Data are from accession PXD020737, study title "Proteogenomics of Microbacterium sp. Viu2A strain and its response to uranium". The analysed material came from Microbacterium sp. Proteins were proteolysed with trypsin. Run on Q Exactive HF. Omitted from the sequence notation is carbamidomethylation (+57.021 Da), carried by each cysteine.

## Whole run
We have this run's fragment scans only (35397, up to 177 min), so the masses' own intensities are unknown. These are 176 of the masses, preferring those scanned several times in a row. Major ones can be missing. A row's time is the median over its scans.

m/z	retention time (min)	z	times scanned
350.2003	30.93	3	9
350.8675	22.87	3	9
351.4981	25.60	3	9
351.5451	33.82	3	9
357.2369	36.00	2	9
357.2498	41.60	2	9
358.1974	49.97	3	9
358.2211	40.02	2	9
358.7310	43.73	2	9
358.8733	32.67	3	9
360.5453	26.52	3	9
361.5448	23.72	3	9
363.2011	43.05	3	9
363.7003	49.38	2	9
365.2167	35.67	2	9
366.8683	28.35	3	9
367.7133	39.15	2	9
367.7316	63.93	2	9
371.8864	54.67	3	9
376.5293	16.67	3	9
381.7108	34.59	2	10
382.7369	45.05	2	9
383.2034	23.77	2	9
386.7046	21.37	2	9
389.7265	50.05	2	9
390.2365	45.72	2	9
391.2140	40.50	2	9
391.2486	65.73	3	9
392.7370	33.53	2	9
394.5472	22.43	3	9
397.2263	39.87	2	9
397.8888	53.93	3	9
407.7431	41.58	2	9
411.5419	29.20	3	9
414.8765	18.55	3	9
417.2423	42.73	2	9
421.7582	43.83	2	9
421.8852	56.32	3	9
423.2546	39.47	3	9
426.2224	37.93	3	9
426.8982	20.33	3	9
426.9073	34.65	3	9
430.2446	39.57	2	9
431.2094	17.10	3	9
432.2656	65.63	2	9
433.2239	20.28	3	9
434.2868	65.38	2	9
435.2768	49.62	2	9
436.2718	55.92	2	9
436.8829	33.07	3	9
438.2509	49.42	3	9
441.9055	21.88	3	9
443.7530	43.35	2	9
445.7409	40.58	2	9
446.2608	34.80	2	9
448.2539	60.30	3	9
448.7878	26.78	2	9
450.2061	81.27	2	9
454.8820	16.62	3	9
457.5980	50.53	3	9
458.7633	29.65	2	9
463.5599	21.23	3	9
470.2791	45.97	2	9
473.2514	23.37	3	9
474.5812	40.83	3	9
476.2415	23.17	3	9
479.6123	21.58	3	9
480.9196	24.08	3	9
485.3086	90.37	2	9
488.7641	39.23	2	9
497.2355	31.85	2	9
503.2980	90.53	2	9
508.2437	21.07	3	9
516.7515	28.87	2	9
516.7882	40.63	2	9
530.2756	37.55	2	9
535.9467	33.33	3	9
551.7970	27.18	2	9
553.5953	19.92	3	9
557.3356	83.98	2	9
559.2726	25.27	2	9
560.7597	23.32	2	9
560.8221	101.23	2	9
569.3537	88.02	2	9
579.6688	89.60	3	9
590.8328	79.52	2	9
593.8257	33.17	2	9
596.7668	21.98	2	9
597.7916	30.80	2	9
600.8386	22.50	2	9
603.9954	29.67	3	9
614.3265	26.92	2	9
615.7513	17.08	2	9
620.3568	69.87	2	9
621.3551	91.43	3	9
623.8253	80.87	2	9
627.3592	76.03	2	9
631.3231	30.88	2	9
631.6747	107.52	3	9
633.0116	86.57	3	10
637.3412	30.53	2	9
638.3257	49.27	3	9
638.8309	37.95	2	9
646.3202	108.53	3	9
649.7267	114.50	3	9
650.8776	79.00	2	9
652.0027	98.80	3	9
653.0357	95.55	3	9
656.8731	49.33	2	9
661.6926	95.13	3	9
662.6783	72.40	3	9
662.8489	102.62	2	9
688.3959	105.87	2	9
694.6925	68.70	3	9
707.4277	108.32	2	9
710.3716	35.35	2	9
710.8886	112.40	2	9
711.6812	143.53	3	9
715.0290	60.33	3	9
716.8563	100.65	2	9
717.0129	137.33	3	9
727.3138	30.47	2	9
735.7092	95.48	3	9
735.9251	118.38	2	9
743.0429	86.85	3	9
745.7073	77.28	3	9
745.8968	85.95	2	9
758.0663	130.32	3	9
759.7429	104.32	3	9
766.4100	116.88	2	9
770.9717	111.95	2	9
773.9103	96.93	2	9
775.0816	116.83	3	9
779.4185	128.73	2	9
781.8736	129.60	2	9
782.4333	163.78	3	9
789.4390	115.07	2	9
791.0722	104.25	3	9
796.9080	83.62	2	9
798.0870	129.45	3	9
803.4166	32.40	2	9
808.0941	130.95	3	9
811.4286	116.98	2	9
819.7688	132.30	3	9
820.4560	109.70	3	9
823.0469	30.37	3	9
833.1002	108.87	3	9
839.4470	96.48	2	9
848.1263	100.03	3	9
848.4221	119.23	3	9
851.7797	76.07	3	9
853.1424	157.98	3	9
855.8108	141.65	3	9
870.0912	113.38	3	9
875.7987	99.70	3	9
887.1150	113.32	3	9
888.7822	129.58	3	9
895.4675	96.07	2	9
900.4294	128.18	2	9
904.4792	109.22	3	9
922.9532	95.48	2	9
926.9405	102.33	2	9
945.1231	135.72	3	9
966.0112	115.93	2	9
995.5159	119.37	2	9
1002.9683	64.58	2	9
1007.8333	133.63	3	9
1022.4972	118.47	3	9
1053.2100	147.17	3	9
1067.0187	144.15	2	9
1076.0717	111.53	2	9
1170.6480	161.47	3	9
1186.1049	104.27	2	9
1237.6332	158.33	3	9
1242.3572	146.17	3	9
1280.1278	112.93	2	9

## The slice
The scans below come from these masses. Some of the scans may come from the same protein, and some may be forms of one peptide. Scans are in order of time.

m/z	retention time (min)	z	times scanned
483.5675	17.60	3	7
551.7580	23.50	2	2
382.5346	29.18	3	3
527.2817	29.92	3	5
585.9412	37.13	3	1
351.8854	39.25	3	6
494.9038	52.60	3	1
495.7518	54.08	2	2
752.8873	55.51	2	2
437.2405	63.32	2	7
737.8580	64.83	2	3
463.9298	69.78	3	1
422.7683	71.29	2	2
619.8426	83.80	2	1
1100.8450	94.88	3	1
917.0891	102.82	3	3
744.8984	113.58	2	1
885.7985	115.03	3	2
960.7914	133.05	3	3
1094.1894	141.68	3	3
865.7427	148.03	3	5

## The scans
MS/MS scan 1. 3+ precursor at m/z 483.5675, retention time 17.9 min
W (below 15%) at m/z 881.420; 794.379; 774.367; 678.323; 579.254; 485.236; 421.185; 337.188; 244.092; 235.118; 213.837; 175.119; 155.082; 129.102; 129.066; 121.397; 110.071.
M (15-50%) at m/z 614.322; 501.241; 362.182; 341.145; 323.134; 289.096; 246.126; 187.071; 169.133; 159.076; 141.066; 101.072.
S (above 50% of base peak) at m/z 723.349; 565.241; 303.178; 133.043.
Sequences that fit:
#1 ADQGPVSAPHADQR 0.90
Protein: 4-hydroxy-tetrahydrodipicolinate reductase (dapB, A0A4Y4BDY4, Microbacterium maritypicum)
Interpreted peaks:
ion	m/z
y2	303.178
b12-NH3++	565.241
y6	723.349
Q immonium	101.072
b2	187.071
a2	159.076
y6++	362.182
int(GP)	155.082
H immonium	110.071
y8	881.420
y7	794.379
int(PH)	235.118
int(PHAD)	421.185
y1	175.119
int(DQ)	244.092

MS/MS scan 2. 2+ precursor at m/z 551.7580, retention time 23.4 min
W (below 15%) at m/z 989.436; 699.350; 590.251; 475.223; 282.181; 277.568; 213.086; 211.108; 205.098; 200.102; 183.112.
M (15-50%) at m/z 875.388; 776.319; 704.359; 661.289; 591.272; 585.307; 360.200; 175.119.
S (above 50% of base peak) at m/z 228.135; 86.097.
Sequences that fit:
#1 INVDADDQGR 0.99
Protein: N-acetyltransferase (F6W70_14465, A0A4Y4B3V7, Microbacterium maritypicum)
Interpreted peaks:
ion	m/z
L/I immonium	86.097
b2	228.135
y8	875.388
y7	776.319
y1	175.119
y6	661.289
y3	360.200
b2-NH3	211.108
y5	590.251
y9	989.436
y4	475.223

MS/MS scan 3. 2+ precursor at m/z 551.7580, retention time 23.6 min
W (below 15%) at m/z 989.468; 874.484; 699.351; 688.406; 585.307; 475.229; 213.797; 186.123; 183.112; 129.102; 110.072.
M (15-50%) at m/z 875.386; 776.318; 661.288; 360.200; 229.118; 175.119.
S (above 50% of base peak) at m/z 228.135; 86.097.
The same precursor as scan 2 and at about the same time. Shared peaks include that scan's b2, y1, y3, y4, y6, y7 and y8.
Sequences that fit:
#1 INVDADDQGR 0.99
Protein: N-acetyltransferase (F6W70_14465, A0A4Y4B3V7, Microbacterium maritypicum)
Interpreted peaks:
ion	m/z
L/I immonium	86.097
b2	228.135
y7	776.318
y8	875.386
y1	175.119
y3	360.200
y6	661.288
y4	475.229

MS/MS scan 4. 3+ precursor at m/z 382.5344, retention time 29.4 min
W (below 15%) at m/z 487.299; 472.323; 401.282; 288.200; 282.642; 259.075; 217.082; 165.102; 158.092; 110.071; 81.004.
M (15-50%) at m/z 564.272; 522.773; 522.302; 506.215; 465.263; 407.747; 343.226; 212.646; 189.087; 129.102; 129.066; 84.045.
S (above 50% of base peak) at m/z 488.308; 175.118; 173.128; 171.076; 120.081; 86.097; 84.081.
Sequences that fit:
#1 TDDEGRALLR 0.99
Protein: 50S ribosomal protein L5 (rplE, A0ACD4B3S2, Microbacterium maritypicum)
Interpreted peaks:
ion	m/z
y1	175.118
L/I immonium	86.097
a2	189.087
y7++	407.747
y8++	465.263
E-H2O immonium	84.045
y9++	522.773
y6++	343.226
y4	472.323
b2	217.082
y3	401.282
y1-NH3	158.092
y2	288.200

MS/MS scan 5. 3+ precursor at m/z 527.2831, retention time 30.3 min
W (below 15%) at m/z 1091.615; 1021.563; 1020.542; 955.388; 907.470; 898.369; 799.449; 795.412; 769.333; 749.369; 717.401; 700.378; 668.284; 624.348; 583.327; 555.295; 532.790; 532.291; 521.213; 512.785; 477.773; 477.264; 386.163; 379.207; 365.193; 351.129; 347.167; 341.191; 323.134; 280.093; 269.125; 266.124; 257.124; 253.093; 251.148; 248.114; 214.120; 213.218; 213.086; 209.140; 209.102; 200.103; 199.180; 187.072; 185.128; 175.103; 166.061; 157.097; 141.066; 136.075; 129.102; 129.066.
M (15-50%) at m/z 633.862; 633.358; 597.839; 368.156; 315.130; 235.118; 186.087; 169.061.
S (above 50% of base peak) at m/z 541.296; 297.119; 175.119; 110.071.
Sequences that fit:
#1 EGQAIGAHVTLRGDR 0.99
Protein: 50S ribosomal protein L5 (rplE, A0ACD4B3S2, Microbacterium maritypicum)
Interpreted peaks:
ion	m/z
b3-H2O	297.119
y1	175.119
y10++	541.296
H immonium	110.071
y11++	597.839
b4-H2O	368.156
int(GQ)	186.087
b2-H2O	169.061
y12++ isotope	633.862
y12++	633.358
b3	315.130
int(GAH)	266.124
int(GA)	129.066
b4	386.163
y7-NH3	799.449
y9++	512.785
y3	347.167
y6-NH3	700.378
y10-H2O++ isotope	532.790
y10-H2O++	532.291
y8++	477.264
int(GAHV)	365.193
int(GQA)	257.124
y12-H2O++	624.348
int(AH)	209.102
int(IGAH)	379.207
int(AI)	185.128
int(QA)	200.103
b2	187.072
y6	717.401
Looks chimeric with: VGETFACDR, charge 2, m/z 527.73; its peaks: b2 157.097, y4 521.213, y5 668.284, y6 769.333, y7 898.369, y8 955.388

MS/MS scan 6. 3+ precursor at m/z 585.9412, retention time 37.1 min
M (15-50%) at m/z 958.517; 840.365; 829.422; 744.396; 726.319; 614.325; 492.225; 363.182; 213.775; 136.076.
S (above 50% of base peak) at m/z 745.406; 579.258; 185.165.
Sequences that fit:
#1 RLETNTGGSGGFSEGMR 0.90
Protein: Glycosyl transferase (DC432_00550, A0A2T7WXU4, Microbacterium testaceum)
Interpreted peaks:
ion	m/z
y5	579.258
b5	614.325
y8	840.365
b8	829.422
y6	726.319
y4	492.225
y3	363.182

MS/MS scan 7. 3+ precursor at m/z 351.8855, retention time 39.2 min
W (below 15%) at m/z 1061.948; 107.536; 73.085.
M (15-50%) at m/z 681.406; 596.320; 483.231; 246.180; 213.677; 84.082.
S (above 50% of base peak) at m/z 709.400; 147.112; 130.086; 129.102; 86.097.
Sequences that fit:
#1 KRPLVPDTK 0.60
#2 anything else 0.40
Protein: a variant or close relative of DUF3043 domain-containing protein (NMQ05_07265, A0ACD4BAV9, Microbacterium maritypicum), if the peptide is right
Interpreted peaks:
ion	m/z
y1	147.112
L/I immonium	86.097
y1-H2O	129.102
y1-NH3	130.086
K-NH3 immonium	84.082

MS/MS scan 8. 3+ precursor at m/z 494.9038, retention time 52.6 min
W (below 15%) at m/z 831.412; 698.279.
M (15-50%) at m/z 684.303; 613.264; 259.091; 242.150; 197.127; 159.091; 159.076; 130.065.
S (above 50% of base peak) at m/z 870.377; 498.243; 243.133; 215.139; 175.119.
Sequences that fit:
#1 IEEIQWADAHDR 0.99
Protein: Sugar ABC transporter substrate-binding protein (F6W70_13475, A0AAD3ZYE5, Microbacterium maritypicum)
Interpreted peaks:
ion	m/z
a2	215.139
y7	870.377
y1	175.119
b2	243.133
y4	498.243
int(EE)	259.091
W immonium	159.091
y6	684.303
y5	613.264
int(IQ)	242.150

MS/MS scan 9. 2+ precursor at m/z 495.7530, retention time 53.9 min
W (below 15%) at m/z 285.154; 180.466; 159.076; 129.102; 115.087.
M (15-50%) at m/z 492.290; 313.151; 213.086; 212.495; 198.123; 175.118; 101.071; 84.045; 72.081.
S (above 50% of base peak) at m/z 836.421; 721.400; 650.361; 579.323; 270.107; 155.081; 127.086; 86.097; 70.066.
Sequences that fit:
#1 GPDAASFGIR 0.99
Protein: NADP-dependent oxidoreductase (F6W70_04460, A0AAD3ZZ67, Microbacterium maritypicum)
Interpreted peaks:
ion	m/z
a2	127.086
y5	579.323
b3	270.107
y8	836.421
L/I immonium	86.097
y6	650.361
P immonium	70.066
y7	721.400
b2	155.081
y1	175.118
int(PD)	213.086
y4	492.290
int(AS)	159.076

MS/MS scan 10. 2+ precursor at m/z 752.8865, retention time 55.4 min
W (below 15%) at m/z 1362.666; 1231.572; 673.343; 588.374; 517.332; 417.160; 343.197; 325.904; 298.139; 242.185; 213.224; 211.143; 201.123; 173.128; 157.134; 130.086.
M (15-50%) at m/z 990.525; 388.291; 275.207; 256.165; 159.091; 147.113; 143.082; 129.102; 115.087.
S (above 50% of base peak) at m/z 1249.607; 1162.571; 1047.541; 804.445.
Sequences that fit:
#1 AAIEEAFTLTADPR 0.60
#2 anything else 0.40
Protein: GTP 3',8-cyclase (moaA, A0A147FBC0, Microbacterium testaceum), if the peptide is right
Interpreted peaks:
ion	m/z
y11	1249.607
b10	1047.541
b3	256.165
b2	143.082
a2	115.087
y12-NH3++	673.343

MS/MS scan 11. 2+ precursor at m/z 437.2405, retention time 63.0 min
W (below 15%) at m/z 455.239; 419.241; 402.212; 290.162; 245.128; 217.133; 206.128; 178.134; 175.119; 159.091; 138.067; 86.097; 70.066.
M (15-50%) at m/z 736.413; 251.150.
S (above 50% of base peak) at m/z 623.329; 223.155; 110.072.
Sequences that fit:
#1 HLGFPFR 0.99
Protein: 50S ribosomal protein L5 (rplE, A0ACD4B3S2, Microbacterium maritypicum)
Interpreted peaks:
ion	m/z
H immonium	110.072
a2	223.155
y5	623.329
b2	251.150
y6	736.413
y1	175.119
y3-NH3	402.212
y3	419.241
L/I immonium	86.097
P immonium	70.066
b3-H2O	290.162
int(FP)	245.128
b4	455.239
int(FP-CO)	217.133

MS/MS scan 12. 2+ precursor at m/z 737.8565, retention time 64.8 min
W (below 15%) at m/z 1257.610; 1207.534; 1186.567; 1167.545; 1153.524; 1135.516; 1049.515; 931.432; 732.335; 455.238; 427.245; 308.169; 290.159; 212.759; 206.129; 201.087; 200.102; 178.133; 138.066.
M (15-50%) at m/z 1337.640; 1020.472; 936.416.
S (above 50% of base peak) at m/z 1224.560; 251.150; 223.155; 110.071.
Relative to scan 11, this peptide measures about 601.23 Da heavier. The peaks in common include that scan's b2 and b4. Moved by the same mass: scan 11's y3 to 1020.472 (y9 here), y5 to 1224.560 (y11 here), y6 to 1337.640 (y12 here).
Sequences that fit:
#1 HLGFPFRSEDAQA 0.99
Protein: 50S ribosomal protein L5 (rplE, A0ACD4B3S2, Microbacterium maritypicum)
Interpreted peaks:
ion	m/z
a2	223.155
y11	1224.560
b2	251.150
H immonium	110.071
y9	1020.472
y12	1337.640
b3-H2O	290.159
b3	308.169
b4	455.238
a4	427.245
y10	1167.545
y2-H2O	200.102
b11	1257.610
b10	1186.567
y2-NH3	201.087
y11-NH3	1207.534

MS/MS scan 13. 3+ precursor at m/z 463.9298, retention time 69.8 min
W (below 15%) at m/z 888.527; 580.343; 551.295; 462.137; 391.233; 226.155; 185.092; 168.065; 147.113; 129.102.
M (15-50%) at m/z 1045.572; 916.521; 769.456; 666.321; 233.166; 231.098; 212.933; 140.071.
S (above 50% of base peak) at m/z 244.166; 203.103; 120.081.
Sequences that fit:
#1 TESIREVIAFPK 0.90
Protein: Aspartate--tRNA ligase (aspS, A0ACD4B8C9, Microbacterium maritypicum)
Interpreted peaks:
ion	m/z
F immonium	120.081
y2	244.166
a2	203.103
b2	231.098
y2-H2O	226.155
y10++	580.343
y1	147.113
y1-H2O	129.102
y3	391.233

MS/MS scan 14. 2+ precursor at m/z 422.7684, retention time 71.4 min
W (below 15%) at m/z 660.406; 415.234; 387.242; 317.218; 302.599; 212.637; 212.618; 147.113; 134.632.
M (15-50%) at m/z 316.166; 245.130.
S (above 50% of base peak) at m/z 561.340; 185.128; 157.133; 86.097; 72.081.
Sequences that fit:
#1 LAVPFAVK 0.98
Protein: 4-hydroxy-tetrahydrodipicolinate reductase (dapB, A0A4Y4BDY4, Microbacterium maritypicum)
Interpreted peaks:
ion	m/z
L/I immonium	86.097
b2	185.128
V immonium	72.081
y5	561.340
a2	157.133
int(PFA)	316.166
int(PF)	245.130
int(AVPF)	415.234
y1	147.113
y3	317.218
y6	660.406

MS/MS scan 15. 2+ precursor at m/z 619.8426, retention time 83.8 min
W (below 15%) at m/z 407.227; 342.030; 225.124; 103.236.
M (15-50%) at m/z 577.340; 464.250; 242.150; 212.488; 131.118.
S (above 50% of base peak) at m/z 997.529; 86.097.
Sequences that fit:
#1 IQFSSVLGPYK 0.90
Protein: NADP-specific glutamate dehydrogenase (gdhA, A0ACD4B3I3, Microbacterium maritypicum)
Interpreted peaks:
ion	m/z
L/I immonium	86.097
y9	997.529
b2	242.150
y4	464.250
y5	577.340
b2-NH3	225.124
y3	407.227

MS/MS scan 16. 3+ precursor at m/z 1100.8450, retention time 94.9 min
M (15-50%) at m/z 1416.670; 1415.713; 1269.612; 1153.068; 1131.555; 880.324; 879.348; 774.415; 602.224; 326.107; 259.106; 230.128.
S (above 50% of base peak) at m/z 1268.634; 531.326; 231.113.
Sequences that fit:
#1 QFDGNGNYTFGLQEQSVFHEIDQDKIDR 0.60
#2 anything else 0.40
Protein: 50S ribosomal protein L5 (rplE, A0ACD4B3S2, Microbacterium maritypicum), if the peptide is right
Interpreted peaks:
ion	m/z
y4	531.326
y10	1268.634
y6	774.415
y11	1415.713
b2-NH3	259.106
y9	1131.555
b8-NH3	879.348
b6-NH3	602.224

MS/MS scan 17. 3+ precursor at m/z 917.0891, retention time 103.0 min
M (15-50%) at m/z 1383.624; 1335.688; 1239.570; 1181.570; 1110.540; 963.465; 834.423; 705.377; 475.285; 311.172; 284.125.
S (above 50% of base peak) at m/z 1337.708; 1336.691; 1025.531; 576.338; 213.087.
Sequences that fit:
#1 GTNPDASAFYDKVSDAFEEETGATVK 0.90
Protein: Sugar ABC transporter substrate-binding protein (F6W70_13475, A0AAD3ZYE5, Microbacterium maritypicum)
Interpreted peaks:
ion	m/z
y6	576.338
int(PD)	213.087
y11	1181.570
y8	834.423
y5	475.285
y10	1110.540
y13	1383.624
y9	963.465
y7	705.377
int(PDA)	284.125

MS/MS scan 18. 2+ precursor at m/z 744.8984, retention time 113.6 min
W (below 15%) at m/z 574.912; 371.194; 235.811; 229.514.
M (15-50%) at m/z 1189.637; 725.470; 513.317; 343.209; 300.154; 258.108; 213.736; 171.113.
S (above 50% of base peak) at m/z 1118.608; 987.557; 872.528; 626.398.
Sequences that fit:
#1 IGEAMDFVLAVAPR 0.99
Protein: MBL fold metallo-hydrolase (F6W70_07390, A0AAD3X544, Microbacterium maritypicum)
Interpreted peaks:
ion	m/z
y9	987.557
y10	1118.608
y6	626.398
y8	872.528
y11	1189.637
y5	513.317
int(GEA)	258.108
y3	343.209
y7	725.470
b2	171.113
b3	300.154
b4	371.194

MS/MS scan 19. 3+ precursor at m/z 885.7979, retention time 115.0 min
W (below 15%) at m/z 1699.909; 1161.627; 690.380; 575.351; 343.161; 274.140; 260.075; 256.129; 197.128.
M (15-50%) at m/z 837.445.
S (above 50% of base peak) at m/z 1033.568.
Sequences that fit:
#1 TATSPVDFHPLAASVQPVFDTVLSR 0.90
Protein: NADP-specific glutamate dehydrogenase (gdhA, A0ACD4B3I3, Microbacterium maritypicum)
Interpreted peaks:
ion	m/z
y9	1033.568
y7	837.445
y5	575.351
b4-H2O	343.161
y6	690.380
int(PV)	197.128
b3	274.140
y10	1161.627
b3-H2O	256.129

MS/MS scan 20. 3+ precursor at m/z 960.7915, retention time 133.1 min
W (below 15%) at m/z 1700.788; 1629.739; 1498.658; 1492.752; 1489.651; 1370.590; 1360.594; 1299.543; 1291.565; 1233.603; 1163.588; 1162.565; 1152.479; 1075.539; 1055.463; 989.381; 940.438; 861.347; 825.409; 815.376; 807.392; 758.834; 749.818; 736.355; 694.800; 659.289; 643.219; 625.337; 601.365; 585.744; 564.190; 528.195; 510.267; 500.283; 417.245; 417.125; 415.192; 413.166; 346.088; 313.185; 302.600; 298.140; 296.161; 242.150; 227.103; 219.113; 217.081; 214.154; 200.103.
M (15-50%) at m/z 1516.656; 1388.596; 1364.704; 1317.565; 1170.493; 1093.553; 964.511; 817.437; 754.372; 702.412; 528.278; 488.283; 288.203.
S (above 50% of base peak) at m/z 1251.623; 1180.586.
Sequences that fit:
#1 ERELPEADDDFAQIASEFDTIAELR 0.99
Protein: Trigger factor (tig, A0A4Y4B2X6, Microbacterium maritypicum)
Interpreted peaks:
ion	m/z
y11	1251.623
y10	1180.586
y8	964.511
b10	1170.493
b13	1516.656
y6	702.412
b12	1388.596
b4	528.278
y7	817.437
y2	288.203
y9	1093.553
y4	488.283
y12	1364.704
b11	1317.565
b6	754.372
y22++	1233.603
int(AQ)	200.103
int(PE)	227.103
y5	601.365
int(PEADDD)	643.219
b10-H2O	1152.479
b13++	758.834
int(PEAD)	413.166
y3	417.245
b7	825.409
int(PEA)	298.140
b8	940.438
b9	1055.463
b14	1629.739
y13	1492.752
y10-H2O	1162.565
b4-H2O	510.267
b3	415.192
b14++	815.376
int(AQI)	313.185
a12	1360.594
int(PEADD)	528.195
int(DDD)	346.088
b12++	694.800
b12-H2O	1370.590
y9-H2O	1075.539
int(SE)	217.081
b10++	585.744
b11++	659.289
a4	500.283
int(ADDD)	417.125
int(QI-CO)	214.154
b6-H2O	736.355
b11-H2O	1299.543
b13-H2O	1498.658
b15	1700.788
b7-H2O	807.392
int(FA)	219.113
b5	625.337
b13-H2O++	749.818
int(QI)	242.150

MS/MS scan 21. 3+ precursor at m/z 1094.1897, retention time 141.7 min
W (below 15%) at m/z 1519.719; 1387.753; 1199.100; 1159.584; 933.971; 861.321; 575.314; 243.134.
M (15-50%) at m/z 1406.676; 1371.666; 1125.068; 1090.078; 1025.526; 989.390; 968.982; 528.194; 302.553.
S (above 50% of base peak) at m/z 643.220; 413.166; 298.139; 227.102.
Sequences that fit:
#1 ELPEADDDFAQIASEFDTIAELRESLAER 0.90
Protein: Trigger factor (tig, A0A4Y4B2X6, Microbacterium maritypicum)
Interpreted peaks:
ion	m/z
int(PEA)	298.139
int(PEAD)	413.166
int(PEADDD)	643.220
int(PEADD)	528.194
y20++	1125.068
y17++	968.982
y25++	1406.676
y18++	1025.526
y12	1387.753
b2	243.134
y27++	1519.719
y5	575.314

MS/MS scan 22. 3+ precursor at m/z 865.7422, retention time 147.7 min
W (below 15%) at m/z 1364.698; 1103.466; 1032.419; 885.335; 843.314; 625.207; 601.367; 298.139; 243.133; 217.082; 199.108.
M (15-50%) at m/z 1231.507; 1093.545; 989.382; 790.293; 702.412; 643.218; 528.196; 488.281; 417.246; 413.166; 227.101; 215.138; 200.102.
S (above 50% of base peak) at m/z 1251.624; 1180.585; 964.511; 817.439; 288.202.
Compared with scan 20, this peptide measures about 285.15 Da lighter. Recurring here: that scan's y5, y6, y7, y8, y9, y10, y11 and y12. Shifted by that mass: scan 20's b4 to 243.133 (b2 here), b10 to 885.335 (b8 here), b11 to 1032.419 (b9 here), b12 to 1103.466 (b10 here), b13 to 1231.507 (b11 here).
Sequences that fit:
#1 ELPEADDDFAQIASEFDTIAELR 0.99
Protein: Trigger factor (tig, A0A4Y4B2X6, Microbacterium maritypicum)
Interpreted peaks:
ion	m/z
y8	964.511
y11	1251.624
y10	1180.585
y2	288.202
y7	817.439
a2	215.138
int(PEADDD)	643.218
y6	702.412
y4	488.281
y9	1093.545
int(PEAD)	413.166
int(PE)	227.101
b11	1231.507
y3	417.246
int(AQ)	200.102
int(PEADD)	528.196
b9	1032.419
y12	1364.698
int(SE)	217.082
y5	601.367
int(PEA)	298.139
b2	243.133
b10	1103.466
int(PE-CO)	199.108
b8	885.335

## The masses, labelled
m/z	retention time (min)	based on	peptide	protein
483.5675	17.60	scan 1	ADQGPVSAPHADQR	dapB
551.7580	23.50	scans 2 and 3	INVDADDQGR	N-acetyltransferase (A0A4Y4B3V7)
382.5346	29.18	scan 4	TDDEGRALLR	rplE
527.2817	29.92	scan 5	EGQAIGAHVTLRGDR	rplE
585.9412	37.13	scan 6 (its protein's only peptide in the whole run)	RLETNTGGSGGFSEGMR	Glycosyl transferase (A0A2T7WXU4) (rests on one peptide)
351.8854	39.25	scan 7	KRPLVPDTK (uncertain)	a variant or close relative of DUF3043 domain-containing protein (A0ACD4BAV9), if the peptide is right
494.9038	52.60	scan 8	IEEIQWADAHDR	Sugar ABC transporter substrate-binding protein (A0AAD3ZYE5)
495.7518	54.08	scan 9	GPDAASFGIR	NADP-dependent oxidoreductase (A0AAD3ZZ67)
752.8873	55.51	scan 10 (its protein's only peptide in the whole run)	AAIEEAFTLTADPR (uncertain)	moaA, if the peptide is right (rests on one peptide)
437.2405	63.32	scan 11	HLGFPFR	rplE
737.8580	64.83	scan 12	HLGFPFRSEDAQA	rplE
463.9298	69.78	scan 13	TESIREVIAFPK	aspS
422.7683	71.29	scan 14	LAVPFAVK	dapB
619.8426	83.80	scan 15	IQFSSVLGPYK	gdhA
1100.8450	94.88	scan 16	QFDGNGNYTFGLQEQSVFHEIDQDKIDR (uncertain)	rplE, if the peptide is right
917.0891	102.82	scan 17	GTNPDASAFYDKVSDAFEEETGATVK	Sugar ABC transporter substrate-binding protein (A0AAD3ZYE5)
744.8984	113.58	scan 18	IGEAMDFVLAVAPR	MBL fold metallo-hydrolase (A0AAD3X544)
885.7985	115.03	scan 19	TATSPVDFHPLAASVQPVFDTVLSR	gdhA
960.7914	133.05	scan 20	ERELPEADDDFAQIASEFDTIAELR	tig
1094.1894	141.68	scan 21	ELPEADDDFAQIASEFDTIAELRESLAER	tig
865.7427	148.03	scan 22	ELPEADDDFAQIASEFDTIAELR	tig

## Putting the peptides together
- Scans 1 and 14: 2 peptides of 4-hydroxy-tetrahydrodipicolinate reductase (dapB, A0A4Y4BDY4, Microbacterium maritypicum). These scans cover residues 155-168 and 221-228 of its 246 residues.
- Scans 4, 5, 11 and 12: 4 peptides of 50S ribosomal protein L5 (rplE, A0ACD4B3S2, Microbacterium maritypicum). These scans cover residues 93-107 and 174-196 of its 196 residues. Scan 16 may belong here too.
- Scans 8 and 17: 2 peptides of Sugar ABC transporter substrate-binding protein (F6W70_13475, A0AAD3ZYE5, Microbacterium maritypicum). These scans cover residues 45-82 of its 429 residues.
- Scans 15 and 19: 2 peptides of NADP-specific glutamate dehydrogenase (gdhA, A0ACD4B3I3, Microbacterium maritypicum). These scans cover residues 2-26 and 91-101 of its 456 residues.
- Scans 20, 21 and 22: 3 peptides of Trigger factor (tig, A0A4Y4B2X6, Microbacterium maritypicum). These scans cover residues 242-272 of its 489 residues.